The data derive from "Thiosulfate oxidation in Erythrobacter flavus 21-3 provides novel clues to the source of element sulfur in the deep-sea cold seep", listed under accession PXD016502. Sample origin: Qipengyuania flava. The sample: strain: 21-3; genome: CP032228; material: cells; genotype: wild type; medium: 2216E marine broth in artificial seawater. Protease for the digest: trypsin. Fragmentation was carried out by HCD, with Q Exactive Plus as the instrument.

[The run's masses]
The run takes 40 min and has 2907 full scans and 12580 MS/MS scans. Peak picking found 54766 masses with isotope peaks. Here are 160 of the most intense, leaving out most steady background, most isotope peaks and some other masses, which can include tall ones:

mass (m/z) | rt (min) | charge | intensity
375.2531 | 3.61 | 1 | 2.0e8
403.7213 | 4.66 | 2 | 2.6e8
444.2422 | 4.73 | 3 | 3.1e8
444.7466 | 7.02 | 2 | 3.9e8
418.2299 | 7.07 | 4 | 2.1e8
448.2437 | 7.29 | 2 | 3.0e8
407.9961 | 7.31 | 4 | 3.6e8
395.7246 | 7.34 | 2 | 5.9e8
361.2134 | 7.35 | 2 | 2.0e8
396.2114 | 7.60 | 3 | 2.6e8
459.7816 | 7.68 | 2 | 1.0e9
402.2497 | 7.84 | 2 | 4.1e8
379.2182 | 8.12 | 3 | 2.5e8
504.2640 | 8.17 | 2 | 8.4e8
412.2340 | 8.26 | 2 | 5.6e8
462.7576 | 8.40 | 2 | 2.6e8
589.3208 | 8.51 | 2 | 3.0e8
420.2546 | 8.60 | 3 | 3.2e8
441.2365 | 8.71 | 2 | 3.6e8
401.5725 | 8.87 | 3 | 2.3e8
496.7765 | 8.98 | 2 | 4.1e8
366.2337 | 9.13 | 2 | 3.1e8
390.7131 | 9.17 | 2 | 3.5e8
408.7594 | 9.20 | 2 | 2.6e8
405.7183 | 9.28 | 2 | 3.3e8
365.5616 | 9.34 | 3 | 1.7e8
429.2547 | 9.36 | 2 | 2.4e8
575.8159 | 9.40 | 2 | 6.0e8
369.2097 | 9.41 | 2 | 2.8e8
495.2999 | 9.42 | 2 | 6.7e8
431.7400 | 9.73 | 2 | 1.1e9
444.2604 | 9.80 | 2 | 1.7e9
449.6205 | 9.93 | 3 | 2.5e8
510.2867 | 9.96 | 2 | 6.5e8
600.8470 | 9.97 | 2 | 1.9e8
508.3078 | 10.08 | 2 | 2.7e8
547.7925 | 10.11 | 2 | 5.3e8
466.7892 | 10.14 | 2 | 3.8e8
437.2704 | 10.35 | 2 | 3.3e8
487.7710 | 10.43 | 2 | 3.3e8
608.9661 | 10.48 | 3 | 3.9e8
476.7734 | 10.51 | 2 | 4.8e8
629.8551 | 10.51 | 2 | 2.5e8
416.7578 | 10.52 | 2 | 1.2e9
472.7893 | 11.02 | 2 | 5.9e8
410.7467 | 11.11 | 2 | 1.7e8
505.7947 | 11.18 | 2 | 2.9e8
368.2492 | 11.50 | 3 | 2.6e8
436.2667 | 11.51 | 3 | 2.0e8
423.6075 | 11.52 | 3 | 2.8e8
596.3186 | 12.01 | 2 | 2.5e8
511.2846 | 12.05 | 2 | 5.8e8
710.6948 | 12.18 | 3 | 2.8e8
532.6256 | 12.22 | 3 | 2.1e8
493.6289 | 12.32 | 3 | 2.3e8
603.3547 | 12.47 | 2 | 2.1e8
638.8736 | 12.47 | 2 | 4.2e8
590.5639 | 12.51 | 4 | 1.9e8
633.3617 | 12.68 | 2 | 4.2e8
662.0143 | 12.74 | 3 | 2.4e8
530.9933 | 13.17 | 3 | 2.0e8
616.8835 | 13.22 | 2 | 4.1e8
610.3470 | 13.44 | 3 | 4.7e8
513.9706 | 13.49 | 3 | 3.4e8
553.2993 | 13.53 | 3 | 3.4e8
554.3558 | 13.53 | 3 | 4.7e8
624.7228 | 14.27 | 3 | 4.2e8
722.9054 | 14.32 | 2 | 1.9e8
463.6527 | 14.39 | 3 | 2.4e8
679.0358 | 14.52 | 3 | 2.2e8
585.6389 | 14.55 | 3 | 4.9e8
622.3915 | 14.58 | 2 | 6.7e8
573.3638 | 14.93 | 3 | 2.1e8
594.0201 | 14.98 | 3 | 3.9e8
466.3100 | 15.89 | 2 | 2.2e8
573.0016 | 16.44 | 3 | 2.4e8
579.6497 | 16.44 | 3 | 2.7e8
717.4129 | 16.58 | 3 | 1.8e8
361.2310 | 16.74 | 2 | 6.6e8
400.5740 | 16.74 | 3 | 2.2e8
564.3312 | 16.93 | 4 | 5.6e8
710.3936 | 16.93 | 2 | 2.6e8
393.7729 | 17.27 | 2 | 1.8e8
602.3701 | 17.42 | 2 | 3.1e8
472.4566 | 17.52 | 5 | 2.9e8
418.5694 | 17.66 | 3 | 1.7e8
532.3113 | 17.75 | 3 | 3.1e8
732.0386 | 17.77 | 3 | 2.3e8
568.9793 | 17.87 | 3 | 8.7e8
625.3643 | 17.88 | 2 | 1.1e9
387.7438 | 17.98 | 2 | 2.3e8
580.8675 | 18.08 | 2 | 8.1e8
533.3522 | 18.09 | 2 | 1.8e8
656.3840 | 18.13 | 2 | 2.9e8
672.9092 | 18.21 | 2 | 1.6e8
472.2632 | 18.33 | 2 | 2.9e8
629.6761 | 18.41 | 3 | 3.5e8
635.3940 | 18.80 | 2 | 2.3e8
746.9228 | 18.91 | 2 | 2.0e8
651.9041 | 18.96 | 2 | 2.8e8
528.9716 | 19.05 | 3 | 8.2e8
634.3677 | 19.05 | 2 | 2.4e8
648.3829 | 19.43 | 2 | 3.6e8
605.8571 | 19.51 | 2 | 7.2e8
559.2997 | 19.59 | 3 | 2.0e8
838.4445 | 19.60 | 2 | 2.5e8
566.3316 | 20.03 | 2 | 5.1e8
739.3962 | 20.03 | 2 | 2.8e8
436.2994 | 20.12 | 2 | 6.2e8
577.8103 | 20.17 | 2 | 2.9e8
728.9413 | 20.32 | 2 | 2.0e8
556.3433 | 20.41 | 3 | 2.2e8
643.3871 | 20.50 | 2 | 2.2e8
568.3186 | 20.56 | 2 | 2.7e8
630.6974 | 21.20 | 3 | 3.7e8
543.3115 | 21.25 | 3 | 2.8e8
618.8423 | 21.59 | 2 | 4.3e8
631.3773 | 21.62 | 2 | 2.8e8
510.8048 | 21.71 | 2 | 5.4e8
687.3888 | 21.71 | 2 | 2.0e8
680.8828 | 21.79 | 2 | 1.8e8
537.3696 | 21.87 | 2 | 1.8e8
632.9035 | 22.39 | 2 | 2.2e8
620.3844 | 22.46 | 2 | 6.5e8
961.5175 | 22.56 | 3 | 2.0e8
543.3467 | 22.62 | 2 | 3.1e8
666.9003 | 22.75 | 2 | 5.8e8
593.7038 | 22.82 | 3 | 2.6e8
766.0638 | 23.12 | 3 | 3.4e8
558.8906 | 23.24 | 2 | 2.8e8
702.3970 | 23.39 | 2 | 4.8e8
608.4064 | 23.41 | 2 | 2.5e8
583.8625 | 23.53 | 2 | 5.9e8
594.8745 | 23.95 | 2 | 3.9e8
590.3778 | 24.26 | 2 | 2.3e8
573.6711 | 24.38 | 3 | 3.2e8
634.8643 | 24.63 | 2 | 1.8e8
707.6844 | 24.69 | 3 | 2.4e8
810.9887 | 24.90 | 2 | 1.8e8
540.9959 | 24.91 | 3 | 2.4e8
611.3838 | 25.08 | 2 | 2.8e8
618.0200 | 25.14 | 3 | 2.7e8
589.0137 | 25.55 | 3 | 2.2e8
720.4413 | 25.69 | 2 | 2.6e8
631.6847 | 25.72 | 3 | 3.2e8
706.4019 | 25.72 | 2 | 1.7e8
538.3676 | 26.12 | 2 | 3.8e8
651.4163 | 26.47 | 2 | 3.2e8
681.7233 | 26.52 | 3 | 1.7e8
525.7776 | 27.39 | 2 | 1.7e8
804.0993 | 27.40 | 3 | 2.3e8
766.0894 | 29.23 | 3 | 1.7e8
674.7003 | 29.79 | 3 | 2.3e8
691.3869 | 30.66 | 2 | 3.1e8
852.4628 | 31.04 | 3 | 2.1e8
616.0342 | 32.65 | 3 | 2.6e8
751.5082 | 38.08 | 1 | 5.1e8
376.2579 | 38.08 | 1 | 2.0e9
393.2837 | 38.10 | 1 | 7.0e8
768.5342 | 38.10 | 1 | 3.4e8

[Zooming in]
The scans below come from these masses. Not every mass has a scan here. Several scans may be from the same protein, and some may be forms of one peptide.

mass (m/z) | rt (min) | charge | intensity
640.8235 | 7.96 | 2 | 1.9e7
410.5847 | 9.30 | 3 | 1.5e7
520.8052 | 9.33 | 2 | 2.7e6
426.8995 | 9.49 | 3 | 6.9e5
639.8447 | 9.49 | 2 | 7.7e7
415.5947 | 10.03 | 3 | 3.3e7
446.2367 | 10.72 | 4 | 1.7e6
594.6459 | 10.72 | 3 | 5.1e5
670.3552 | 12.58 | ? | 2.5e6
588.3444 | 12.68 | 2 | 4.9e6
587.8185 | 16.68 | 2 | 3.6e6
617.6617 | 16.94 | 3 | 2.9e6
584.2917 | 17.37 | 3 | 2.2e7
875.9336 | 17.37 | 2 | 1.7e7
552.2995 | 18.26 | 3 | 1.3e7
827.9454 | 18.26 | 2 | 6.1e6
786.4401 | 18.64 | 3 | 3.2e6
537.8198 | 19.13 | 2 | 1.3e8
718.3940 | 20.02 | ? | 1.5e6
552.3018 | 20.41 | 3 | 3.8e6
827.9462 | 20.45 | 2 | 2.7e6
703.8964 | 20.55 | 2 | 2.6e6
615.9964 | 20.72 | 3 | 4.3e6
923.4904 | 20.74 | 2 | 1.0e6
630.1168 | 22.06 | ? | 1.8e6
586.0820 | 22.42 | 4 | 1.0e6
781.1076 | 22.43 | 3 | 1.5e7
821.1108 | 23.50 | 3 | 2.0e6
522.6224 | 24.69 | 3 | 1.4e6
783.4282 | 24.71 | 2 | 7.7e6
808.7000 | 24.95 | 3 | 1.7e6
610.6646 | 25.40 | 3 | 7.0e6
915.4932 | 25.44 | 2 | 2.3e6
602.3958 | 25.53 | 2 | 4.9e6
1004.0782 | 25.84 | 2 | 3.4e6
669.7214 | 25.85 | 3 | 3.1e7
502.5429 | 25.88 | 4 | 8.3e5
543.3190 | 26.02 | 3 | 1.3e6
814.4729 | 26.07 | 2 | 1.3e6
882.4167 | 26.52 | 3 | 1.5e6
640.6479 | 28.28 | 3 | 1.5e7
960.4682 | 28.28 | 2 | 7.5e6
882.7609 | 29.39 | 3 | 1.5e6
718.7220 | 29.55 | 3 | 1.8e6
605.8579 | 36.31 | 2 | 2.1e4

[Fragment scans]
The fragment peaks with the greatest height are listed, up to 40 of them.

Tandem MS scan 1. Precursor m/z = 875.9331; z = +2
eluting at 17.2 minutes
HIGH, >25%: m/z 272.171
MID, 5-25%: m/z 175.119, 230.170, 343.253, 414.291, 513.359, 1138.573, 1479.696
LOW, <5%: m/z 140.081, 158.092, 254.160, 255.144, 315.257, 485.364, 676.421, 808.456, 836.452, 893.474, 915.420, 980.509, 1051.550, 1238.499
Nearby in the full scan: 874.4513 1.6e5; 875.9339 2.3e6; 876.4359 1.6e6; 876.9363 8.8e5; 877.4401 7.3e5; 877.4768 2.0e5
Sequences that fit:
1. [+229.1629]-LAVYC[+57.0215]GSASPEDPR (secure, 99%)
Protein: Cytokinin riboside 5'-monophosphate phosphoribohydrolase (D0Y83_06075, A0A222EYD3, Qipengyuania flava)
Peak assignments: 158.092 -> y1-NH3, 175.119 -> y1, 230.170 -> cleaved tag, 254.160 -> y2-H2O, 255.144 -> y2-NH3, 272.171 -> y2, 315.257 -> a1, 343.253 -> b1, 414.291 -> b2, 485.364 -> a3, 513.359 -> b3, 676.421 -> b4, 808.456 -> a5, 836.452 -> b5, 893.474 -> b6, 915.420 -> y9, 980.509 -> b7, 1051.550 -> b8, 1138.573 -> b9, 1238.499 -> y11, 1479.696 -> b12

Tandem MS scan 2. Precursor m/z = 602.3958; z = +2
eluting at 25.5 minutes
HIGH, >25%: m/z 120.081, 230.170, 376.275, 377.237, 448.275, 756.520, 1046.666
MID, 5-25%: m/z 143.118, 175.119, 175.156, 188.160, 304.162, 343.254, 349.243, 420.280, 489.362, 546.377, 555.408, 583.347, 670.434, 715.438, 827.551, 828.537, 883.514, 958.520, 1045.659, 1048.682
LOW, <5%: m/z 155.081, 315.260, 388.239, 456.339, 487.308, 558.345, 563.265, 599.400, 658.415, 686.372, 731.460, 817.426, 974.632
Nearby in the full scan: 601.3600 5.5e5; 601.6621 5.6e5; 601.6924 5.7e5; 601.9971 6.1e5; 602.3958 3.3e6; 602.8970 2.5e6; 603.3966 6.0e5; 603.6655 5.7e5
Sequences that fit:
1. [+229.1629]-FAPLGLK[+229.1629] (secure, 99%)
Protein: Carotenoid 1,2-hydratase (D0Y83_10410, A0A5P6NC93, Qipengyuania flava)
Peak assignments: 120.081 -> imm. F, 230.170 -> cleaved tag, 349.243 -> a1, 376.275 -> y1, 377.237 -> b1, 420.280 -> a2, 448.275 -> b2, 489.362 -> y2, 546.377 -> y3, 658.415 -> b4, 715.438 -> b5, 756.520 -> y5, 827.551 -> y6

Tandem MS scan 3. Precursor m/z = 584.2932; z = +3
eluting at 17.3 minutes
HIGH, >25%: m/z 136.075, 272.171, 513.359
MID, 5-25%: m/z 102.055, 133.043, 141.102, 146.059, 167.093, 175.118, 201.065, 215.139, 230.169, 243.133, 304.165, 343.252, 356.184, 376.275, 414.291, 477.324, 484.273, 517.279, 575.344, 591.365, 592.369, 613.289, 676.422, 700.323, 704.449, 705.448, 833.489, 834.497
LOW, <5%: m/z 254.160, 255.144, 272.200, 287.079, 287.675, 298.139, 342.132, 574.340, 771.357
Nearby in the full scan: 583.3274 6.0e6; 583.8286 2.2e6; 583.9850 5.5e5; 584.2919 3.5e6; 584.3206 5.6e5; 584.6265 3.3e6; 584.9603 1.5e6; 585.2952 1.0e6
Same neutral mass as scan 1, in a different charge state and at about the same time. Shared peaks include scan 1's b1, b2, b3, b4, y1 and y2.
Sequences that fit:
1. [+229.1629]-LAVYC[+57.0215]GSASPEDPR (secure, 99%)
Protein: Cytokinin riboside 5'-monophosphate phosphoribohydrolase (D0Y83_06075, A0A222EYD3, Qipengyuania flava)
Peak assignments: 102.055 -> imm. E, 133.043 -> imm. C(cam), 136.075 -> imm. Y, 175.118 -> y1, 230.169 -> cleaved tag, 254.160 -> y2-H2O, 255.144 -> y2-NH3, 272.171 -> y2, 343.252 -> b1, 414.291 -> b2, 513.359 -> b3, 613.289 -> y5, 676.422 -> b4, 700.323 -> y6, 771.357 -> y7

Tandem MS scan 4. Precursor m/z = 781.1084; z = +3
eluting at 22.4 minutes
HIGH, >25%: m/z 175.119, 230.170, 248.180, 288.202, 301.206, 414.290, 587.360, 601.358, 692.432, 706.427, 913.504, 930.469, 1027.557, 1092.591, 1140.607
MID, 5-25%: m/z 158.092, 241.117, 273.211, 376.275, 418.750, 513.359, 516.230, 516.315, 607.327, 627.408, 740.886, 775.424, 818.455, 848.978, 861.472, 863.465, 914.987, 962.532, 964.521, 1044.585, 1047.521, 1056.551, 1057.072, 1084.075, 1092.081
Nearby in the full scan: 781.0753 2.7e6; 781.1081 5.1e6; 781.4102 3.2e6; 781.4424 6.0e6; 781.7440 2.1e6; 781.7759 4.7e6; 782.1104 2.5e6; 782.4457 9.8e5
Sequences that fit:
1. [+229.1629]-AIVNC[+57.0215]GK[+229.1629]PIPGMEVEIR (secure, 99%)
Protein: Acyl-CoA synthetase (EKJ_26800, A0A3T1CLP1, Qipengyuania flava)
Peak assignments: 158.092 -> y1-NH3, 175.119 -> y1, 230.170 -> cleaved tag, 273.211 -> a1, 288.202 -> y2, 301.206 -> b1, 414.290 -> b2, 513.359 -> b3, 516.315 -> y4, 601.358 -> b7^2, 706.427 -> b9^2, 848.978 -> b12^2, 913.504 -> b13^2, 914.987 -> y14^2, 930.469 -> y8, 964.521 -> y15^2, 1027.557 -> b15^2, 1140.607 -> y10

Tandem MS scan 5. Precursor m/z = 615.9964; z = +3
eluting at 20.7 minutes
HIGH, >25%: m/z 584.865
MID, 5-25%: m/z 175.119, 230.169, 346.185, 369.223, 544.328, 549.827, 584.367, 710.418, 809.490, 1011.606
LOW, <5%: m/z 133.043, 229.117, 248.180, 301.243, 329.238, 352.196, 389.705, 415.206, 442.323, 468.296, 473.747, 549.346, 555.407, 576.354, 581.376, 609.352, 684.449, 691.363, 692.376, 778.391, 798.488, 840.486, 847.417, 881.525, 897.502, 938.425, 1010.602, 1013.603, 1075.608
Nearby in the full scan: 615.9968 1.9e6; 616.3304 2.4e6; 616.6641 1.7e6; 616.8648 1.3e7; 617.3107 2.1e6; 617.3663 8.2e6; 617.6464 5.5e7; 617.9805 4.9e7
Sequences that fit:
1. [+229.1629]-GVTGM[+15.9949]SC[+57.0215]VVELVPPR (secure, 98%)
Protein: Acyl-CoA synthetase (EKJ_26800, A0A3T1CLP1, Qipengyuania flava)
Peak assignments: 133.043 -> imm. C(cam), 175.119 -> y1, 230.169 -> cleaved tag, 352.196 -> y3-NH3, 369.223 -> y3, 468.296 -> y4, 544.328 -> b4, 581.376 -> y5, 691.363 -> b5, 710.418 -> y6, 778.391 -> b6, 809.490 -> y7, 938.425 -> b7

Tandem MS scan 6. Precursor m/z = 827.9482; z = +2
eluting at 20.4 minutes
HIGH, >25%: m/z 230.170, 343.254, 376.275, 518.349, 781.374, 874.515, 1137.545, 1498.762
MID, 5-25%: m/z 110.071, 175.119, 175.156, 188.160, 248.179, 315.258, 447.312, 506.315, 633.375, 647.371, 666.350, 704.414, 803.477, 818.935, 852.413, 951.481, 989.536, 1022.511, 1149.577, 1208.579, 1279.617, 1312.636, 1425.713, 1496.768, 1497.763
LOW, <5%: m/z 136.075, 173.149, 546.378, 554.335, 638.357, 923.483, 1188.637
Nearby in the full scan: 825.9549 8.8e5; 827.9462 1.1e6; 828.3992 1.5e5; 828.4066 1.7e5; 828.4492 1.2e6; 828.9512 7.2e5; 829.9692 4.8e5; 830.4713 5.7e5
Sequences that fit:
1. [+229.1629]-LYC[+57.0215]DAVAN[+0.9840]AAK[+229.1629] (secure, 99%)
Protein: Small ribosomal subunit protein uS2 (rpsB, A0A222EYU4, Qipengyuania flava)
Peak assignments: 136.075 -> imm. Y, 230.170 -> cleaved tag, 315.258 -> a1, 343.254 -> b1, 376.275 -> y1, 447.312 -> y2, 506.315 -> b2, 518.349 -> y3, 633.375 -> y4, 638.357 -> a3, 666.350 -> b3, 704.414 -> y5, 781.374 -> b4, 803.477 -> y6, 818.935 -> parent-H2O^2, 852.413 -> b5, 874.515 -> y7, 923.483 -> a6, 951.481 -> b6, 989.536 -> y8, 1022.511 -> b7, 1137.545 -> b8, 1149.577 -> y9, 1208.579 -> b9, 1279.617 -> b10, 1312.636 -> y10

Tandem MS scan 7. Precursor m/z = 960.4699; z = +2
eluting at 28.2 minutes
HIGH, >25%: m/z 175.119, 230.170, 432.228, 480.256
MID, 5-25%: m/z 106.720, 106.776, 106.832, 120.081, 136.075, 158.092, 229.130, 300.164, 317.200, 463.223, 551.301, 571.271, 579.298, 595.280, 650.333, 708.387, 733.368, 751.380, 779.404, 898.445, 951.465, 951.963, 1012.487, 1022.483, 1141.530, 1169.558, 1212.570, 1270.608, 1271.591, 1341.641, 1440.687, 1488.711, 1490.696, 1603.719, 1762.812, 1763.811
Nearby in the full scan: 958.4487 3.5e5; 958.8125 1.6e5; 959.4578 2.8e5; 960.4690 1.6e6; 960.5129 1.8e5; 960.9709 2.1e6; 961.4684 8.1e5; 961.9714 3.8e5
Sequences that fit:
1. [+229.1629]-SDFATFNEALDYAAR (secure, 99%)
Protein: Acyl-CoA synthetase (EKJ_26800, A0A3T1CLP1, Qipengyuania flava)
Peak assignments: 120.081 -> imm. F, 136.075 -> imm. Y, 158.092 -> y1-NH3, 175.119 -> y1, 229.130 -> y2-NH3, 230.170 -> cleaved tag, 300.164 -> y3-NH3, 317.200 -> b1, 432.228 -> b2, 463.223 -> y4-NH3, 480.256 -> y4, 551.301 -> a3, 579.298 -> b3, 595.280 -> y5, 650.333 -> b4, 733.368 -> b5-H2O, 751.380 -> b5, 779.404 -> y7, 898.445 -> b6, 951.465 -> parent-H2O^2, 951.963 -> parent-NH3^2, 1012.487 -> b7, 1022.483 -> y9, 1141.530 -> b8, 1169.558 -> y10, 1212.570 -> b9, 1270.608 -> y11, 1341.641 -> y12, 1440.687 -> b11, 1488.711 -> y13

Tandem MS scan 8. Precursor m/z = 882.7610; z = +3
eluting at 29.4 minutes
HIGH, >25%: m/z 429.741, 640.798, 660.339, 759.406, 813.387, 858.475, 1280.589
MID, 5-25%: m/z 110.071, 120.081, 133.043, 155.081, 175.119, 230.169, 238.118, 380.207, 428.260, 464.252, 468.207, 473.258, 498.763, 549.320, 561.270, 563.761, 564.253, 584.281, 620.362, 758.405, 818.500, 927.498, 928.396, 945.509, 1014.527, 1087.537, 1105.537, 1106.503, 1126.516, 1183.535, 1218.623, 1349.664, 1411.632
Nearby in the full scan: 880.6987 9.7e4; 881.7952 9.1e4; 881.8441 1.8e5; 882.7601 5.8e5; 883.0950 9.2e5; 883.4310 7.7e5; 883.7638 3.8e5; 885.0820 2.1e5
Sequences that fit:
1. [+229.1629]-DTDVVVSC[+57.0215]LM[+15.9949]PGPTDTQFFDR isolated at M+1 (probable, 90%)
Protein: SDR family NAD(P)-dependent oxidoreductase (D0Y83_04905, A0A5P6N9P5, Qipengyuania flava)
Peak assignments: 120.081 -> imm. F, 133.043 -> imm. C(cam), 155.081 -> internal PG, 175.119 -> y1, 230.169 -> cleaved tag, 468.207 -> internal PGPTD, 561.270 -> b3, 563.761 -> y9^2, 584.281 -> y4, 640.798 -> y11^2, 660.339 -> b4, 759.406 -> b5, 813.387 -> y6, 858.475 -> b6, 927.498 -> b7-H2O, 945.509 -> b7, 1087.537 -> b8-H2O, 1105.537 -> b8, 1126.516 -> y9, 1183.535 -> y10, 1218.623 -> b9, 1280.589 -> y11

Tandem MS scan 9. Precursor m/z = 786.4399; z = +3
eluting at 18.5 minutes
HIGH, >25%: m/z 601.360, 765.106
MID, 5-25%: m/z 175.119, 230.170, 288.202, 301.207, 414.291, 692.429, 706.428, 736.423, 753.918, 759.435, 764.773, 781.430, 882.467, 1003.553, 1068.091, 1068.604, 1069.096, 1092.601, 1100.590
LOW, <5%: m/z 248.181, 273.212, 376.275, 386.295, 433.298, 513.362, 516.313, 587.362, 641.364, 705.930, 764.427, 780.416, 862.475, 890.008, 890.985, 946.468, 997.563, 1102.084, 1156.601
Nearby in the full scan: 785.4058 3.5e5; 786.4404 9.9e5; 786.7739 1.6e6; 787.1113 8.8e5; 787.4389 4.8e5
Compared with scan 4, the neutral mass is about 15.99 Da heavier. Recurring here: that scan's b1, b2, b3, b7^2, b9^2, y1, y2 and y4. Shifted by that mass: scan 4's y8 to 946.468, y10 to 1156.601.
Sequences that fit:
1. [+229.1629]-AIVNC[+57.0215]GK[+229.1629]PIPGM[+15.9949]EVEIR (secure, 98%)
Protein: Acyl-CoA synthetase (EKJ_26800, A0A3T1CLP1, Qipengyuania flava)
Peak assignments: 175.119 -> y1, 230.170 -> cleaved tag, 273.212 -> a1, 288.202 -> y2, 301.207 -> b1, 386.295 -> a2, 414.291 -> b2, 513.362 -> b3, 516.313 -> y4, 601.360 -> b7^2, 706.428 -> b9^2, 765.106 -> parent-CH4SO^3, 882.467 -> y8-CH4SO, 946.468 -> y8, 1092.601 -> y10-CH4SO, 1156.601 -> y10

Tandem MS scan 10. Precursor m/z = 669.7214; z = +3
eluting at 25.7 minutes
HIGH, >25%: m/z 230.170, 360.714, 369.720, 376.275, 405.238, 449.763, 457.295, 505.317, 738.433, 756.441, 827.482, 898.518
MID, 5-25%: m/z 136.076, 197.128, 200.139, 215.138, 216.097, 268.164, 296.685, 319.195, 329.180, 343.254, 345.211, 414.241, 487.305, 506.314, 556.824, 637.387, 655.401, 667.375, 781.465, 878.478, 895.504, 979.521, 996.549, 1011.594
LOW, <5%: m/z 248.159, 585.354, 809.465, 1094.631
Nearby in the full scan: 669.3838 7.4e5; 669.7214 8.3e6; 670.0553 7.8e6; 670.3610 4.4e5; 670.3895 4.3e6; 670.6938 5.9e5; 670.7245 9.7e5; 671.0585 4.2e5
Sequences that fit:
1. [+229.1629]-LNPTTAALTNIYEK[+229.1629] (secure, 99%)
Protein: NADP-dependent malic enzyme (D0Y83_01270, A0A222ESZ0, Qipengyuania flava)
Peak assignments: 136.076 -> imm. Y, 197.128 -> internal LT-H2O, 215.138 -> internal LT, 216.097 -> internal TN, 230.170 -> cleaved tag, 329.180 -> internal LTN, 343.254 -> b1, 376.275 -> y1, 457.295 -> b2, 487.305 -> y2-H2O, 505.317 -> y2, 637.387 -> b4-H2O, 655.401 -> b4, 738.433 -> b5-H2O, 756.441 -> b5, 781.465 -> y4, 809.465 -> b6-H2O, 827.482 -> b6, 878.478 -> y5-NH3, 895.504 -> y5, 898.518 -> b7, 979.521 -> y6-NH3, 996.549 -> y6, 1011.594 -> b8, 1094.631 -> b9-H2O

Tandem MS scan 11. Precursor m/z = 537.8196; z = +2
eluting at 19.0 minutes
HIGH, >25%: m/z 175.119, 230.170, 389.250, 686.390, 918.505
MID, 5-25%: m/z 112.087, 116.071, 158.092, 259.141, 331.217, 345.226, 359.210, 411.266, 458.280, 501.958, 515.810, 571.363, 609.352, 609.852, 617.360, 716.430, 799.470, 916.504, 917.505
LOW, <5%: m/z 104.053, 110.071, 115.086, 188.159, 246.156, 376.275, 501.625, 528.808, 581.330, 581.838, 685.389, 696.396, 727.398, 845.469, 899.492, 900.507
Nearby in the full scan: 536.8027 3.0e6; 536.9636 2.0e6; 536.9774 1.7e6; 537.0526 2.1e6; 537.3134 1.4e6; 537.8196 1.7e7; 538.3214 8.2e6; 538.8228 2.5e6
Sequences that fit:
1. [+229.1629]-EVLDLTR (secure, 99%)
Protein: Small ribosomal subunit protein uS2 (rpsB, A0A222EYU4, Qipengyuania flava)
Peak assignments: 112.087 -> imm. R-NH3, 158.092 -> y1-NH3, 175.119 -> y1, 230.170 -> cleaved tag, 259.141 -> y2-NH3, 331.217 -> a1, 359.210 -> b1, 389.250 -> y3, 458.280 -> b2, 571.363 -> b3, 617.360 -> y5, 686.390 -> b4, 716.430 -> y6, 799.470 -> b5

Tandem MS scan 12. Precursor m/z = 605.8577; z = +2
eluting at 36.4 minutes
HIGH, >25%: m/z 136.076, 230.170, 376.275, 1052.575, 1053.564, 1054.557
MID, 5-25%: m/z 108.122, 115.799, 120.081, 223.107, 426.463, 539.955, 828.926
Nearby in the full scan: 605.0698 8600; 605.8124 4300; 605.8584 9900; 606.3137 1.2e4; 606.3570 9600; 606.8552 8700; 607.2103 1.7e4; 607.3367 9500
Sequences that fit: no confident match

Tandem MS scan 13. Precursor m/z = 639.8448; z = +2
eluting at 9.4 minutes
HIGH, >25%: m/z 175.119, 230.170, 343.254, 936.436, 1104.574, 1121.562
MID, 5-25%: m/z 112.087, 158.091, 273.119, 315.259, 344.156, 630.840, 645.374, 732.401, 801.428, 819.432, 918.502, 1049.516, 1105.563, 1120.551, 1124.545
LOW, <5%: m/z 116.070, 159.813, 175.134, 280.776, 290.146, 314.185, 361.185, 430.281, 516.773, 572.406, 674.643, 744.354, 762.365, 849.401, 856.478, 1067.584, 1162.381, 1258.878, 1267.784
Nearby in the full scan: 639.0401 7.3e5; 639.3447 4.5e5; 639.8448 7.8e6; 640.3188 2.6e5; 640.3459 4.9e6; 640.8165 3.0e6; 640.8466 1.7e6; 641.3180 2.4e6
Sequences that fit:
1. [+229.1629]-ISSQSSVADR (secure, 99%)
Protein: Acyl-CoA synthetase (EKJ_26800, A0A3T1CLP1, Qipengyuania flava)
Peak assignments: 112.087 -> imm. R-NH3, 158.091 -> y1-NH3, 175.119 -> y1, 230.170 -> cleaved tag, 273.119 -> y2-NH3, 290.146 -> y2, 315.259 -> a1, 343.254 -> b1, 344.156 -> y3-NH3, 361.185 -> y3, 430.281 -> b2, 630.840 -> parent-H2O^2, 645.374 -> b4, 732.401 -> b5, 744.354 -> y7-H2O, 762.365 -> y7, 801.428 -> b6-H2O, 819.432 -> b6, 849.401 -> y8, 918.502 -> b7, 936.436 -> y9, 1104.574 -> b9

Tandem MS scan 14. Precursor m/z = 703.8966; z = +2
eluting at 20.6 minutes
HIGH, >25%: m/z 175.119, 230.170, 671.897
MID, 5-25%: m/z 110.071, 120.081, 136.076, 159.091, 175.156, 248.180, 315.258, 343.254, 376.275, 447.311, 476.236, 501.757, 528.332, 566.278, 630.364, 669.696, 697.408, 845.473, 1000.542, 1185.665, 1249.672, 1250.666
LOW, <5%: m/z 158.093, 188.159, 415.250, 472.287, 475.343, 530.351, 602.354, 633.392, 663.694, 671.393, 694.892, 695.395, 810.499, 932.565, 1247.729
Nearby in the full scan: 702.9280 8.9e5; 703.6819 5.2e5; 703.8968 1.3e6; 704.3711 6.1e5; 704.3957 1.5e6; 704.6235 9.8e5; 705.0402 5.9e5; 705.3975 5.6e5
Sequences that fit:
1. [+229.1629]-LM[+15.9949]EVVSSAVAR (uncertain, 60%)
Protein: NADP-dependent malic enzyme (D0Y83_01270, A0A222ESZ0, Qipengyuania flava), if the peptide is right
Peak assignments: 158.093 -> y1-NH3, 175.119 -> y1, 230.170 -> cleaved tag, 315.258 -> a1, 343.254 -> b1, 472.287 -> b2-H2O, 671.393 -> y7-H2O, 671.897 -> parent-CH4SO^2, 694.892 -> parent-H2O^2, 695.395 -> parent-NH3^2, 1000.542 -> y10-CH4SO

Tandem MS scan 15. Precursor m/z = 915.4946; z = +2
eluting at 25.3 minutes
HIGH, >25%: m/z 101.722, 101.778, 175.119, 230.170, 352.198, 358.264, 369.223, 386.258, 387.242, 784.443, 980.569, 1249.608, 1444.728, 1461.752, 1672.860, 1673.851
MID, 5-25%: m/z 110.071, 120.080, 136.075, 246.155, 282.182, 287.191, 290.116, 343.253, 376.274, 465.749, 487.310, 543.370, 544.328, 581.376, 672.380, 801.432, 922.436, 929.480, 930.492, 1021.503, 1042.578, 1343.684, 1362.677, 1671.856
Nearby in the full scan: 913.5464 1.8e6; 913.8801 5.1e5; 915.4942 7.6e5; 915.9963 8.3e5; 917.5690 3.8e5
Relative to scan 5, this peptide measures about 15.99 Da lighter. Shared peaks include that scan's b4, y1, y3 and y5. Moved by the same mass: scan 5's b7 to 922.436.
Sequences that fit:
1. [+229.1629]-GVTGMSC[+57.0215]VVELVPPR (secure, 99%)
Protein: Acyl-CoA synthetase (EKJ_26800, A0A3T1CLP1, Qipengyuania flava)
Peak assignments: 175.119 -> y1, 230.170 -> cleaved tag, 287.191 -> b1, 290.116 -> internal TGM, 352.198 -> y3-NH3, 358.264 -> a2, 369.223 -> y3, 386.258 -> b2, 487.310 -> b3, 544.328 -> b4, 581.376 -> y5, 922.436 -> b7, 1021.503 -> b8, 1249.608 -> b10, 1343.684 -> y12, 1362.677 -> b11, 1444.728 -> y13, 1461.752 -> b12

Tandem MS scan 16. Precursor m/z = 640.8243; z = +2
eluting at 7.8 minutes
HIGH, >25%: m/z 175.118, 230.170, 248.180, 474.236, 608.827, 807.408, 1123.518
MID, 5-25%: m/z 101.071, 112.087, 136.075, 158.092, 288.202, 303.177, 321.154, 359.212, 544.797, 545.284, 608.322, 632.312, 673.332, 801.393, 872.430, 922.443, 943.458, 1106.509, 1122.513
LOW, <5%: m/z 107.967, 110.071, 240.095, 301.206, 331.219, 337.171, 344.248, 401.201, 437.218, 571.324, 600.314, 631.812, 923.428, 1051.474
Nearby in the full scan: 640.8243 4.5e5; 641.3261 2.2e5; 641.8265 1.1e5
Sequences that fit:
1. [+229.1629]-EDAQQAAYR (secure, 99%)
Protein: Acyl-CoA synthetase (EKJ_26800, A0A3T1CLP1, Qipengyuania flava)
Peak assignments: 101.071 -> imm. Q, 112.087 -> imm. R-NH3, 136.075 -> imm. Y, 158.092 -> y1-NH3, 175.118 -> y1, 230.170 -> cleaved tag, 321.154 -> y2-NH3, 331.219 -> a1, 359.212 -> b1, 474.236 -> b2, 545.284 -> b3, 608.322 -> y5, 631.812 -> parent-H2O^2, 632.312 -> parent-NH3^2, 673.332 -> b4, 801.393 -> b5, 807.408 -> y7, 872.430 -> b6, 922.443 -> y8, 943.458 -> b7

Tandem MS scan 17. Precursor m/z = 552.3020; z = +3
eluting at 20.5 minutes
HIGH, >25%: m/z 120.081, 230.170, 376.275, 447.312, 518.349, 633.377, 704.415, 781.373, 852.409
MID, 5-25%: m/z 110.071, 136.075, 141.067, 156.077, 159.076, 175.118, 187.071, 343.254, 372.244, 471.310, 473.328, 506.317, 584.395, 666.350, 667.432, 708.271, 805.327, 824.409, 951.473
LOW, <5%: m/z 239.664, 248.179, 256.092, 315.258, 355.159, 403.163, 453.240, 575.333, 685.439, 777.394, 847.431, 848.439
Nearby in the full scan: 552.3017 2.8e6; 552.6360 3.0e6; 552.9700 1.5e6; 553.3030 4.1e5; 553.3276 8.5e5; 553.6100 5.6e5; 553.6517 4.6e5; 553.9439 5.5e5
Same neutral mass as scan 6, at another charge and at about the same time. Shared peaks include that scan's b4, b5, b6, y1, y2, y3, y4 and y5.
Sequences that fit:
1. [+229.1629]-LYC[+57.0215]DAVAN[+0.9840]AAK[+229.1629] (probable, 90%)
Protein: Small ribosomal subunit protein uS2 (rpsB, A0A222EYU4, Qipengyuania flava)
Peak assignments: 136.075 -> imm. Y, 159.076 -> internal DA-CO, 187.071 -> internal DA, 230.170 -> cleaved tag, 315.258 -> a1, 343.254 -> b1, 376.275 -> y1, 447.312 -> y2, 506.317 -> b2, 518.349 -> y3, 633.377 -> y4, 666.350 -> b3, 704.415 -> y5, 781.373 -> b4, 852.409 -> b5, 951.473 -> b6

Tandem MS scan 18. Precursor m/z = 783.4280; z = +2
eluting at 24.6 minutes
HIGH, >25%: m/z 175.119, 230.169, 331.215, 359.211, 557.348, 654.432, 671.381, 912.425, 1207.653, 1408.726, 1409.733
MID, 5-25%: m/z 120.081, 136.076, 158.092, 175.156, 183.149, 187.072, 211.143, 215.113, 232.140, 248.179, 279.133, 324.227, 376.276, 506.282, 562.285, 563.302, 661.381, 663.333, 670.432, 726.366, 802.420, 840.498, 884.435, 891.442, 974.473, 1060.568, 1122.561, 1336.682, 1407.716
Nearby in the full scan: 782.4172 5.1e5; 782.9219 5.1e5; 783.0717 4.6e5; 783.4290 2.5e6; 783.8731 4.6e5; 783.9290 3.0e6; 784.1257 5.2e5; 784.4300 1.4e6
Sequences that fit:
1. [+229.1629]-EFGYGEPILVGR (secure, 99%)
Protein: NADP-dependent malic enzyme (D0Y83_01270, A0A222ESZ0, Qipengyuania flava)
Peak assignments: 120.081 -> imm. F, 136.076 -> imm. Y, 158.092 -> y1-NH3, 175.119 -> y1, 183.149 -> internal PI-CO, 187.072 -> internal GE, 211.143 -> internal PI, 215.113 -> y2-NH3, 230.169 -> cleaved tag, 232.140 -> y2, 324.227 -> internal PIL, 331.215 -> y3, 359.211 -> b1, 506.282 -> b2, 563.302 -> b3, 654.432 -> y6, 726.366 -> b4, 840.498 -> y8, 884.435 -> a6, 912.425 -> b6, 1060.568 -> y10, 1122.561 -> b8, 1207.653 -> y11

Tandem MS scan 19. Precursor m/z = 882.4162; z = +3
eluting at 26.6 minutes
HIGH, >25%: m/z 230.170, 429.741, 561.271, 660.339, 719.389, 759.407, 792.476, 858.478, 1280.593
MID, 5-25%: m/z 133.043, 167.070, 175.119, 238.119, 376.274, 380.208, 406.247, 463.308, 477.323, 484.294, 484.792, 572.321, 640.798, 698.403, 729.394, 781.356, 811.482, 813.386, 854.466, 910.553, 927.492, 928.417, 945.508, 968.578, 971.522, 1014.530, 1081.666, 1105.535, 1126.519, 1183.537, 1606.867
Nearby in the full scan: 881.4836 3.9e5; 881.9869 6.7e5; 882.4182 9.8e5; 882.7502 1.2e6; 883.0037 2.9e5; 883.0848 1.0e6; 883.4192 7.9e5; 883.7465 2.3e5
Sequences that fit:
1. [+229.1629]-DTDVVVSC[+57.0215]LM[+15.9949]PGPTDTQFFDR (secure, 99%)
Protein: SDR family NAD(P)-dependent oxidoreductase (D0Y83_04905, A0A5P6N9P5, Qipengyuania flava)
Peak assignments: 133.043 -> imm. C(cam), 175.119 -> y1, 230.170 -> cleaved tag, 561.271 -> b3, 640.798 -> y11^2, 660.339 -> b4, 759.407 -> b5, 813.386 -> y6, 858.478 -> b6, 927.492 -> b7-H2O, 928.417 -> y7, 945.508 -> b7, 1105.535 -> b8, 1126.519 -> y9, 1183.537 -> y10, 1280.593 -> y11

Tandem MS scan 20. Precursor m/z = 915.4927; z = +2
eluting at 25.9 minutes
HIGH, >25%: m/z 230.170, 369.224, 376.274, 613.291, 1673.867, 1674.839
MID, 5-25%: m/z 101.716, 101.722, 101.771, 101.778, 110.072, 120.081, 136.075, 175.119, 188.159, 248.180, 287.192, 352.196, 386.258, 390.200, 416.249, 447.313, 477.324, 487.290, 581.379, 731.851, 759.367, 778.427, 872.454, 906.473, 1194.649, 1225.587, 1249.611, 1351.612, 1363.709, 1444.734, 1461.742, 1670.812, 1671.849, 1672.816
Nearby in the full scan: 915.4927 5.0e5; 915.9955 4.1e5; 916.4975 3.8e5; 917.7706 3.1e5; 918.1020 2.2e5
The same precursor as scan 15. Shared peaks include scan 15's b1, b2, b10, b12, y1, y3, y5 and y13.
Sequences that fit:
1. [+229.1629]-GVTGMSC[+57.0215]VVELVPPR (probable, 90%)
Protein: Acyl-CoA synthetase (EKJ_26800, A0A3T1CLP1, Qipengyuania flava)
Peak assignments: 175.119 -> y1, 230.170 -> cleaved tag, 287.192 -> b1, 352.196 -> y3-NH3, 369.224 -> y3, 386.258 -> b2, 581.379 -> y5, 906.473 -> parent-H2O^2, 1249.611 -> b10, 1444.734 -> y13, 1461.742 -> b12

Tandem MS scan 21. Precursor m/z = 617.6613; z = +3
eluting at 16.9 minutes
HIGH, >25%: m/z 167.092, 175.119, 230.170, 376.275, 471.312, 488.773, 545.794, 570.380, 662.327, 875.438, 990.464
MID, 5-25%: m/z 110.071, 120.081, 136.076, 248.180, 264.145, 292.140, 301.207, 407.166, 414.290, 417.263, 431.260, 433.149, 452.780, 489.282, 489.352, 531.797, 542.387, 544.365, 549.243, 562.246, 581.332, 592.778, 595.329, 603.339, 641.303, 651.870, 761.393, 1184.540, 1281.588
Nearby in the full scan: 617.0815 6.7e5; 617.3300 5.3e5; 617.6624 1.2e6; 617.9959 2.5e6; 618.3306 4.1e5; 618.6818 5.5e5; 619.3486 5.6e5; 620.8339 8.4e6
Sequences that fit:
1. [+229.1629]-AIGVPH[+57.0215]DNVIVC[+57.0215]DR (probable, 90%)
Protein: NADP-dependent malic enzyme (D0Y83_01270, A0A222ESZ0, Qipengyuania flava)
Peak assignments: 110.071 -> imm. H, 175.119 -> y1, 230.170 -> cleaved tag, 264.145 -> internal PH[+57.0215]-CO, 292.140 -> internal PH[+57.0215], 301.207 -> b1, 407.166 -> internal PH[+57.0215]D, 414.290 -> b2, 431.260 -> b6^2, 433.149 -> y3-NH3, 471.312 -> b3, 488.773 -> b7^2, 542.387 -> a4, 545.794 -> b8^2, 549.243 -> y4, 570.380 -> b4, 592.778 -> y9^2, 595.329 -> b9^2, 641.303 -> y10^2, 651.870 -> b10^2, 662.327 -> y5, 761.393 -> y6, 875.438 -> y7, 990.464 -> y8, 1184.540 -> y9, 1281.588 -> y10

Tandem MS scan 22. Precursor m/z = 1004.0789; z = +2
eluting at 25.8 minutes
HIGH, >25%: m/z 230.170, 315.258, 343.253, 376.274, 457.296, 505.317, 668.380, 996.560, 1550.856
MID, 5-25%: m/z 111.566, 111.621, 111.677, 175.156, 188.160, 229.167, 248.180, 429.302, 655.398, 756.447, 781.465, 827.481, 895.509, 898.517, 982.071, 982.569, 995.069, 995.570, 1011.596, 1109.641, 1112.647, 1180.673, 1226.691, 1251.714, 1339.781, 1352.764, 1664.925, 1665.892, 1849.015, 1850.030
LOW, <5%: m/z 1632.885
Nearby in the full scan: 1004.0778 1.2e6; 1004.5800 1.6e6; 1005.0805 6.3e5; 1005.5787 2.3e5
Same neutral mass as scan 10, in a different charge state and at about the same time. Shared peaks include that scan's b6, b7, b8, y1, y2, y4, y5 and y6.
Sequences that fit:
1. [+229.1629]-LNPTTAALTNIYEK[+229.1629] (secure, 99%)
Protein: NADP-dependent malic enzyme (D0Y83_01270, A0A222ESZ0, Qipengyuania flava)
Peak assignments: 230.170 -> cleaved tag, 315.258 -> a1, 343.253 -> b1, 376.274 -> y1, 429.302 -> a2, 457.296 -> b2, 505.317 -> y2, 655.398 -> b4, 668.380 -> y3, 756.447 -> b5, 781.465 -> y4, 827.481 -> b6, 895.509 -> y5, 898.517 -> b7, 995.069 -> parent-H2O^2, 995.570 -> parent-NH3^2, 996.560 -> y6, 1011.596 -> b8, 1109.641 -> y7, 1112.647 -> b9, 1180.673 -> y8, 1226.691 -> b10, 1251.714 -> y9, 1339.781 -> b11, 1352.764 -> y10, 1550.856 -> y12

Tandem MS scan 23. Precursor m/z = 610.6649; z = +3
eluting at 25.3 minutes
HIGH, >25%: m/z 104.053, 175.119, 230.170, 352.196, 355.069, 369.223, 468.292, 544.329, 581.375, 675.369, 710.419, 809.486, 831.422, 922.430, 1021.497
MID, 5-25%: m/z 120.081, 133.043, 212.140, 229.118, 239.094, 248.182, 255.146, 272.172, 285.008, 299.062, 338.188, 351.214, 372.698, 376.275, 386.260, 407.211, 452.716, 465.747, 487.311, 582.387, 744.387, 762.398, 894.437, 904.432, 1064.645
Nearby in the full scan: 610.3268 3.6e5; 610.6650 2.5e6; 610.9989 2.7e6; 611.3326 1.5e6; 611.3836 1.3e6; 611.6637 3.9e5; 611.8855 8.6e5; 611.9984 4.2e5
Same neutral mass as scan 15, in a different charge state and at about the same time. Shared peaks include that scan's b2, b3, b4, b7, b8, y1, y3 and y5.
Sequences that fit:
1. [+229.1629]-GVTGMSC[+57.0215]VVELVPPR (secure, 99%)
Protein: Acyl-CoA synthetase (EKJ_26800, A0A3T1CLP1, Qipengyuania flava)
Peak assignments: 104.053 -> imm. M, 133.043 -> imm. C(cam), 175.119 -> y1, 229.118 -> internal VE, 230.170 -> cleaved tag, 255.146 -> y2-NH3, 272.172 -> y2, 351.214 -> y3-H2O, 352.196 -> y3-NH3, 369.223 -> y3, 386.260 -> b2, 468.292 -> y4, 487.311 -> b3, 544.329 -> b4, 581.375 -> y5, 675.369 -> b5, 710.419 -> y6, 744.387 -> b6-H2O, 762.398 -> b6, 809.486 -> y7, 894.437 -> a7, 922.430 -> b7, 1021.497 -> b8

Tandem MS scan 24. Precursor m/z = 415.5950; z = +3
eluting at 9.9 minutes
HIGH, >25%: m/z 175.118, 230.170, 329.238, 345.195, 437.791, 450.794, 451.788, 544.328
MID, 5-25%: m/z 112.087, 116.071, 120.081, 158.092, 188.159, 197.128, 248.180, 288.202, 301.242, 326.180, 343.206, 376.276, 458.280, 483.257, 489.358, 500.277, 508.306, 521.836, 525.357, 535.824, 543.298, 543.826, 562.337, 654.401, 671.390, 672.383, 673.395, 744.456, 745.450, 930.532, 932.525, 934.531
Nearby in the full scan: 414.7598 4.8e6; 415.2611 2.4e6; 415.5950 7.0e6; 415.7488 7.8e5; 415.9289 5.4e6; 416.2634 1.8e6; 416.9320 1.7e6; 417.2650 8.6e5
Sequences that fit:
1. [+229.1629]-DLSK[+229.1629]PAR (uncertain, 45%)
Protein: Acyl-CoA synthetase (EKJ_26800, A0A3T1CLP1, Qipengyuania flava), if the peptide is right
Peak assignments: 112.087 -> imm. R-NH3, 158.092 -> y1-NH3, 175.118 -> y1, 230.170 -> cleaved tag, 326.180 -> y3-NH3, 343.206 -> y3, 345.195 -> b1, 450.794 -> y6^2, 451.788 -> b4^2, 458.280 -> b2

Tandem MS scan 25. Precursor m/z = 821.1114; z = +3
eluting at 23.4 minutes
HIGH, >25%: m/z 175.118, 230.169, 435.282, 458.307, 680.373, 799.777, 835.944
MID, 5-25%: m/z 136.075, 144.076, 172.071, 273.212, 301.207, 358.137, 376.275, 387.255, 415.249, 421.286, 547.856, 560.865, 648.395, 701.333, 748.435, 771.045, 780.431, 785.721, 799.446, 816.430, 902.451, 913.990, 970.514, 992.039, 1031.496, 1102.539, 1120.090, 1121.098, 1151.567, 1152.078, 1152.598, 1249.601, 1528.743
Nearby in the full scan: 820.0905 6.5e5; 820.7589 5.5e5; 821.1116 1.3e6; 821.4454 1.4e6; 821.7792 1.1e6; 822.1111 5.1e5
Sequences that fit:
1. [+229.1629]-ANPK[+229.1629]PM[+15.9949]VFAEAEEDVALR (secure, 99%)
Protein: NADP-dependent malic enzyme (D0Y83_01270, A0A222ESZ0, Qipengyuania flava)
Peak assignments: 175.118 -> y1, 230.169 -> cleaved tag, 273.212 -> a1, 301.207 -> b1, 387.255 -> a2, 415.249 -> b2, 435.282 -> b4^2, 458.307 -> y4, 780.431 -> b10^2, 799.777 -> parent-CH4SO^3, 902.451 -> y8, 1031.496 -> y9, 1102.539 -> y10, 1249.601 -> y11

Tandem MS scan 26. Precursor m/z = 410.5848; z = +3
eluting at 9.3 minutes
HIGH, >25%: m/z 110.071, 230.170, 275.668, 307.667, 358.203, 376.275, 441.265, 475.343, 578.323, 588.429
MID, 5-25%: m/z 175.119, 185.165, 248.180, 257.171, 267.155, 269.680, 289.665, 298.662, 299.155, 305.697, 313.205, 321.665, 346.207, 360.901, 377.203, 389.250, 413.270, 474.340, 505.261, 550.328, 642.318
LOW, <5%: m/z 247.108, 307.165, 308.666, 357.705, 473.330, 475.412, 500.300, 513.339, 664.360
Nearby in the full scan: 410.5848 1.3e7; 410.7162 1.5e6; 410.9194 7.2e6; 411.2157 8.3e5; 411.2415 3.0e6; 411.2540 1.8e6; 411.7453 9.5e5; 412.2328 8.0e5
Sequences that fit: none found

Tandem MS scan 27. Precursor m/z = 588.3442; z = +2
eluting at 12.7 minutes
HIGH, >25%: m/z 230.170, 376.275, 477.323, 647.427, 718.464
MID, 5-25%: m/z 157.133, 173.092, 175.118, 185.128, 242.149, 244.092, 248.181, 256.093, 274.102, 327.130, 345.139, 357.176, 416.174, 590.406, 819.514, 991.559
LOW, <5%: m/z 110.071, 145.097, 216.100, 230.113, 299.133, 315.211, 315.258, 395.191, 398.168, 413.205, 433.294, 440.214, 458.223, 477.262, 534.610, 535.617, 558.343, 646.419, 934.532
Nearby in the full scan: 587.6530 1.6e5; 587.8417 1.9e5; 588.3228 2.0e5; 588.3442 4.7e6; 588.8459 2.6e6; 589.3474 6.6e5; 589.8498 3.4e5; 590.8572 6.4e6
Sequences that fit:
1. LAGDTAGLTK[+229.1629] (secure, 99%)
Protein: Small ribosomal subunit protein uS2 (rpsB, A0A222EYU4, Qipengyuania flava)
Peak assignments: 145.097 -> internal TA-CO, 157.133 -> a2, 173.092 -> internal TA, 185.128 -> b2, 230.113 -> internal TAG, 230.170 -> cleaved tag, 242.149 -> b3, 244.092 -> internal AGD, 256.093 -> internal GDT-H2O, 274.102 -> internal GDT, 345.139 -> internal AGDT, 357.176 -> b4, 376.275 -> y1, 440.214 -> b5-H2O, 458.223 -> b5, 477.323 -> y2, 590.406 -> y3, 647.427 -> y4, 718.464 -> y5, 819.514 -> y6, 934.532 -> y7, 991.559 -> y8

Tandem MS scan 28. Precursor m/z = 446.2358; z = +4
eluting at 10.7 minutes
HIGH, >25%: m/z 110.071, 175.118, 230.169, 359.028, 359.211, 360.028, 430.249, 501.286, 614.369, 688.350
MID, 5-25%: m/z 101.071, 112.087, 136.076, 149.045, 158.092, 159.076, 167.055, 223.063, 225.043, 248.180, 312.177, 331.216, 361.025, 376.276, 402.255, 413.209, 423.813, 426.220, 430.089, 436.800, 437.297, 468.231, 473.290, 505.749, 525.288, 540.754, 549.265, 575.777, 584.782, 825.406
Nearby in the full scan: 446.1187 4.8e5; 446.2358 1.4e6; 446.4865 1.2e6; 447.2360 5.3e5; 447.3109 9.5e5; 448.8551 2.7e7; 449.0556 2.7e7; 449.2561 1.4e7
Sequences that fit:
1. [+229.1629]-EAALASGQHYVNHR (secure, 99%)
Protein: Small ribosomal subunit protein uS2 (rpsB, A0A222EYU4, Qipengyuania flava)
Peak assignments: 101.071 -> imm. Q, 110.071 -> imm. H, 112.087 -> imm. R-NH3, 136.076 -> imm. Y, 158.092 -> y1-NH3, 159.076 -> internal AS, 175.118 -> y1, 230.169 -> cleaved tag, 312.177 -> y2, 331.216 -> a1, 359.211 -> b1, 402.255 -> a2, 413.209 -> y6^2, 426.220 -> y3, 430.249 -> b2, 473.290 -> a3, 501.286 -> b3, 505.749 -> y8^2, 525.288 -> y4, 540.754 -> y9-NH3^2, 549.265 -> y9^2, 575.777 -> y10-H2O^2, 584.782 -> y10^2, 614.369 -> b4, 688.350 -> y5, 825.406 -> y6

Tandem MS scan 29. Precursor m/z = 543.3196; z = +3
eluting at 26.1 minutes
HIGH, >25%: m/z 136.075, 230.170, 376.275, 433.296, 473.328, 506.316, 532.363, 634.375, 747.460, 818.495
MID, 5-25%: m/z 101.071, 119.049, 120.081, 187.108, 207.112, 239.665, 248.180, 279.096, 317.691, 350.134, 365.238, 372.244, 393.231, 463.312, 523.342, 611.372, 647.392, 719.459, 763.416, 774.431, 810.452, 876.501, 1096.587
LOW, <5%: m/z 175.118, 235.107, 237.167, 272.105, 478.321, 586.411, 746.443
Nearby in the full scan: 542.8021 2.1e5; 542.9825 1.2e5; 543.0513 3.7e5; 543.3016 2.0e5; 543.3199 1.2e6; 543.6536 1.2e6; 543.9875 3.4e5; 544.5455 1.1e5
Sequences that fit:
1. [+229.1629]-YIQLAYDVGK[+229.1629] (secure, 99%)
Protein: Cytokinin riboside 5'-monophosphate phosphoribohydrolase (D0Y83_06075, A0A222EYD3, Qipengyuania flava)
Peak assignments: 101.071 -> imm. Q, 136.075 -> imm. Y, 207.112 -> internal AY-CO, 230.170 -> cleaved tag, 235.107 -> internal AY, 279.096 -> internal YD, 350.134 -> internal AYD, 365.238 -> a1, 376.275 -> y1, 393.231 -> b1, 433.296 -> y2, 478.321 -> a2, 506.316 -> b2, 532.363 -> y3, 634.375 -> b3, 647.392 -> y4, 719.459 -> a4, 747.460 -> b4, 810.452 -> y5, 818.495 -> b5, 1096.587 -> b7

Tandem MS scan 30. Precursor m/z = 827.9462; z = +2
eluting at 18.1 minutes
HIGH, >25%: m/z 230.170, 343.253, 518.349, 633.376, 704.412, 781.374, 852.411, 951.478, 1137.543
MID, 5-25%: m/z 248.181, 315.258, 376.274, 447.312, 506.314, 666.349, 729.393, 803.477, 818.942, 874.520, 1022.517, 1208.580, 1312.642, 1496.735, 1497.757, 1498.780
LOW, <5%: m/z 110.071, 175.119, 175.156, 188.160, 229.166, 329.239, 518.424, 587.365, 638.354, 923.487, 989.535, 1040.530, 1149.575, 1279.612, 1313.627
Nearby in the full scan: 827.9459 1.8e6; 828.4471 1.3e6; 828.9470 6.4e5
The same precursor as scan 6, but 2 min earlier. The peaks in common include scan 6's y3, y4, y5, y6, y7, y8, y9 and y10.
Sequences that fit:
1. [+229.1629]-LYC[+57.0215]DAVAN[+0.9840]AAK[+229.1629] (secure, 99%)
Protein: Small ribosomal subunit protein uS2 (rpsB, A0A222EYU4, Qipengyuania flava)
Peak assignments: 230.170 -> cleaved tag, 315.258 -> a1, 343.253 -> b1, 376.274 -> y1, 447.312 -> y2, 506.314 -> b2, 518.349 -> y3, 633.376 -> y4, 638.354 -> a3, 666.349 -> b3, 704.412 -> y5, 781.374 -> b4, 803.477 -> y6, 818.942 -> parent-H2O^2, 852.411 -> b5, 874.520 -> y7, 923.487 -> a6, 951.478 -> b6, 989.535 -> y8, 1022.517 -> b7, 1137.543 -> b8, 1149.575 -> y9, 1208.580 -> b9, 1279.612 -> b10, 1312.642 -> y10

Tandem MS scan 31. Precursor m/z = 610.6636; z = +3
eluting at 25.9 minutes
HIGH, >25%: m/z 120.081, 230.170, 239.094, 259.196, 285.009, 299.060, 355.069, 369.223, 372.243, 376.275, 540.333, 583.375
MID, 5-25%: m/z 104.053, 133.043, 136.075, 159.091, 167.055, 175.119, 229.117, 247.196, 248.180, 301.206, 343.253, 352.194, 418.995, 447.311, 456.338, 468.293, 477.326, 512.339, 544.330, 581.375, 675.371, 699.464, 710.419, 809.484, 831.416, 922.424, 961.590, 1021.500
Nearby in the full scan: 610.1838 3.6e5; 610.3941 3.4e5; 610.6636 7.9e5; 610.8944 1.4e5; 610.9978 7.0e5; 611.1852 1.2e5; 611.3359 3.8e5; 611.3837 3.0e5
The same neutral mass as scan 20, in a different charge state and at about the same time. Recurring here: scan 20's y1, y3 and y5.
Sequences that fit:
1. [+229.1629]-GVTGMSC[+57.0215]VVELVPPR (secure, 99%)
Protein: Acyl-CoA synthetase (EKJ_26800, A0A3T1CLP1, Qipengyuania flava)
Peak assignments: 104.053 -> imm. M, 133.043 -> imm. C(cam), 175.119 -> y1, 230.170 -> cleaved tag, 259.196 -> a1, 352.194 -> y3-NH3, 369.223 -> y3, 468.293 -> y4, 544.330 -> b4, 581.375 -> y5, 675.371 -> b5, 710.419 -> y6, 809.484 -> y7, 922.424 -> b7, 1021.500 -> b8

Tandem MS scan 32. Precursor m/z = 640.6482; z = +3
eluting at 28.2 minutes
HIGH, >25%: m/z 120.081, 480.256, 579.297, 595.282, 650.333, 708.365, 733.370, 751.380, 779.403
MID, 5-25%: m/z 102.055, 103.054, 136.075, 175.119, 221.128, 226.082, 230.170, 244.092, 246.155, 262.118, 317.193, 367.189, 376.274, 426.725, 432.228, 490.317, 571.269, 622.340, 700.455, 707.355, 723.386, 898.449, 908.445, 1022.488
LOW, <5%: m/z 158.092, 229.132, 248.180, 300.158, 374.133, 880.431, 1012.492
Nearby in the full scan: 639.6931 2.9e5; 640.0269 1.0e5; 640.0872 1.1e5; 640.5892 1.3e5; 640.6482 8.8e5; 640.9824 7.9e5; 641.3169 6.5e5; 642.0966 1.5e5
The same neutral mass as scan 7, at another charge and at about the same time. The peaks in common include that scan's b5, b6, b7, y1, y4, y5, y7 and y9.
Sequences that fit:
1. [+229.1629]-SDFATFNEALDYAAR (secure, 99%)
Protein: Acyl-CoA synthetase (EKJ_26800, A0A3T1CLP1, Qipengyuania flava)
Peak assignments: 102.055 -> imm. E, 120.081 -> imm. F, 136.075 -> imm. Y, 158.092 -> y1-NH3, 175.119 -> y1, 226.082 -> internal NE-H2O, 230.170 -> cleaved tag, 244.092 -> internal NE, 246.155 -> y2, 262.118 -> internal FN, 317.193 -> y3, 432.228 -> b2, 480.256 -> y4, 579.297 -> b3, 595.282 -> y5, 622.340 -> a4, 650.333 -> b4, 708.365 -> y6, 723.386 -> a5, 733.370 -> b5-H2O, 751.380 -> b5, 779.403 -> y7, 880.431 -> b6-H2O, 898.449 -> b6, 908.445 -> y8, 1012.492 -> b7, 1022.488 -> y9

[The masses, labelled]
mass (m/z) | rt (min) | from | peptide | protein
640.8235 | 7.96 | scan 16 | [+229.1629]-EDAQQAAYR | Acyl-CoA synthetase (A0A3T1CLP1)
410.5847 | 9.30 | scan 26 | unknown | -
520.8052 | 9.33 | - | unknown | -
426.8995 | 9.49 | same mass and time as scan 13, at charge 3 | [+229.1629]-ISSQSSVADR | Acyl-CoA synthetase (A0A3T1CLP1)
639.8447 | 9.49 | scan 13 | [+229.1629]-ISSQSSVADR | Acyl-CoA synthetase (A0A3T1CLP1)
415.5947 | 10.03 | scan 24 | [+229.1629]-DLSK[+229.1629]PAR (only a guess) | Acyl-CoA synthetase (A0A3T1CLP1), if the peptide is right
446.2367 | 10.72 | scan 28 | [+229.1629]-EAALASGQHYVNHR | rpsB
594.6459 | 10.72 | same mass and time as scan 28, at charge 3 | [+229.1629]-EAALASGQHYVNHR | rpsB
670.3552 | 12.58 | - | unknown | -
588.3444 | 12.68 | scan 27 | LAGDTAGLTK[+229.1629] | rpsB
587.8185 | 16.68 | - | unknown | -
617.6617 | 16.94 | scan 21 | [+229.1629]-AIGVPH[+57.0215]DNVIVC[+57.0215]DR | NADP-dependent malic enzyme (A0A222ESZ0)
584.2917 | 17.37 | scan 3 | [+229.1629]-LAVYC[+57.0215]GSASPEDPR | Cytokinin riboside 5'-monophosphate phosphoribohydrolase (A0A222EYD3)
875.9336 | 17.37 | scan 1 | [+229.1629]-LAVYC[+57.0215]GSASPEDPR | Cytokinin riboside 5'-monophosphate phosphoribohydrolase (A0A222EYD3)
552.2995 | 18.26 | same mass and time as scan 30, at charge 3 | [+229.1629]-LYC[+57.0215]DAVAN[+0.9840]AAK[+229.1629] | rpsB
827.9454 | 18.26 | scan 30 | [+229.1629]-LYC[+57.0215]DAVAN[+0.9840]AAK[+229.1629] | rpsB
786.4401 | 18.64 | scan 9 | [+229.1629]-AIVNC[+57.0215]GK[+229.1629]PIPGM[+15.9949]EVEIR | Acyl-CoA synthetase (A0A3T1CLP1)
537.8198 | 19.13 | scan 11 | [+229.1629]-EVLDLTR | rpsB
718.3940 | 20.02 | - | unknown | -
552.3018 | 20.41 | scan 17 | [+229.1629]-LYC[+57.0215]DAVAN[+0.9840]AAK[+229.1629] | rpsB
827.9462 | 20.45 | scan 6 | [+229.1629]-LYC[+57.0215]DAVAN[+0.9840]AAK[+229.1629] | rpsB
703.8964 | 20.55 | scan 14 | [+229.1629]-LM[+15.9949]EVVSSAVAR (uncertain) | NADP-dependent malic enzyme (A0A222ESZ0), if the peptide is right
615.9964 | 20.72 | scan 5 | [+229.1629]-GVTGM[+15.9949]SC[+57.0215]VVELVPPR | Acyl-CoA synthetase (A0A3T1CLP1)
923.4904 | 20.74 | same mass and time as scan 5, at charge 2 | [+229.1629]-GVTGM[+15.9949]SC[+57.0215]VVELVPPR | Acyl-CoA synthetase (A0A3T1CLP1)
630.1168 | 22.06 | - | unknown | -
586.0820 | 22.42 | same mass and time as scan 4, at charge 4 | [+229.1629]-AIVNC[+57.0215]GK[+229.1629]PIPGMEVEIR | Acyl-CoA synthetase (A0A3T1CLP1)
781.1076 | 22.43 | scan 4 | [+229.1629]-AIVNC[+57.0215]GK[+229.1629]PIPGMEVEIR | Acyl-CoA synthetase (A0A3T1CLP1)
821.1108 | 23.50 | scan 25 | [+229.1629]-ANPK[+229.1629]PM[+15.9949]VFAEAEEDVALR | NADP-dependent malic enzyme (A0A222ESZ0)
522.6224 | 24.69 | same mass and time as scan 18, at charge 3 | [+229.1629]-EFGYGEPILVGR | NADP-dependent malic enzyme (A0A222ESZ0)
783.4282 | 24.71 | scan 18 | [+229.1629]-EFGYGEPILVGR | NADP-dependent malic enzyme (A0A222ESZ0)
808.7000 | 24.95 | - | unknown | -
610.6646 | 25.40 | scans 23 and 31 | [+229.1629]-GVTGMSC[+57.0215]VVELVPPR | Acyl-CoA synthetase (A0A3T1CLP1)
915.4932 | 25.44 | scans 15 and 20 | [+229.1629]-GVTGMSC[+57.0215]VVELVPPR | Acyl-CoA synthetase (A0A3T1CLP1)
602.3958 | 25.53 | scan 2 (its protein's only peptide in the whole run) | [+229.1629]-FAPLGLK[+229.1629] | Carotenoid 1,2-hydratase (A0A5P6NC93) (rests on one peptide)
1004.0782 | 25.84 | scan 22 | [+229.1629]-LNPTTAALTNIYEK[+229.1629] | NADP-dependent malic enzyme (A0A222ESZ0)
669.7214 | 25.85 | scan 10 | [+229.1629]-LNPTTAALTNIYEK[+229.1629] | NADP-dependent malic enzyme (A0A222ESZ0)
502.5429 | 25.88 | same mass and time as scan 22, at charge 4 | [+229.1629]-LNPTTAALTNIYEK[+229.1629] | NADP-dependent malic enzyme (A0A222ESZ0)
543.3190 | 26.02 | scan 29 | [+229.1629]-YIQLAYDVGK[+229.1629] | Cytokinin riboside 5'-monophosphate phosphoribohydrolase (A0A222EYD3)
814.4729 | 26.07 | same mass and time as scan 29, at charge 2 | [+229.1629]-YIQLAYDVGK[+229.1629] | Cytokinin riboside 5'-monophosphate phosphoribohydrolase (A0A222EYD3)
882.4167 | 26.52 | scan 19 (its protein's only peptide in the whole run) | [+229.1629]-DTDVVVSC[+57.0215]LM[+15.9949]PGPTDTQFFDR | SDR family NAD(P)-dependent oxidoreductase (A0A5P6N9P5) (rests on one peptide)
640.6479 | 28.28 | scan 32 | [+229.1629]-SDFATFNEALDYAAR | Acyl-CoA synthetase (A0A3T1CLP1)
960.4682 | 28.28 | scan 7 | [+229.1629]-SDFATFNEALDYAAR | Acyl-CoA synthetase (A0A3T1CLP1)
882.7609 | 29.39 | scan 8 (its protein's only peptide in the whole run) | [+229.1629]-DTDVVVSC[+57.0215]LM[+15.9949]PGPTDTQFFDR isolated at M+1 | SDR family NAD(P)-dependent oxidoreductase (A0A5P6N9P5) (rests on one peptide)
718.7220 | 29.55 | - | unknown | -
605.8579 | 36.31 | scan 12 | unknown | -

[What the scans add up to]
- Scans 1, 3 and 29: 2 peptides of Cytokinin riboside 5'-monophosphate phosphoribohydrolase (D0Y83_06075, A0A222EYD3, Qipengyuania flava). These scans cover residues 4-27 of its 193 residues.
- Scans 4, 5, 7, 9, 13, 15, 16, 20, 23, 31 and 32: 5 peptides of Acyl-CoA synthetase (EKJ_26800, A0A3T1CLP1, Qipengyuania flava). These scans cover residues 20-34, 59-67, 289-298, 383-399 and 532-546 of its 577 residues. Scan 24 may belong here too.
- Scans 6, 11, 17, 27, 28 and 30: 4 peptides of Small ribosomal subunit protein uS2 (rpsB, A0A222EYU4, Qipengyuania flava). These scans cover residues 84-97, 123-132, 134-140 and 213-223 of its 250 residues.
- Scans 10, 18, 21, 22 and 25: 4 peptides of NADP-dependent malic enzyme (D0Y83_01270, A0A222ESZ0, Qipengyuania flava). These scans cover residues 212-225, 425-438, 441-458 and 465-476 of its 753 residues. Scan 14 may belong here too.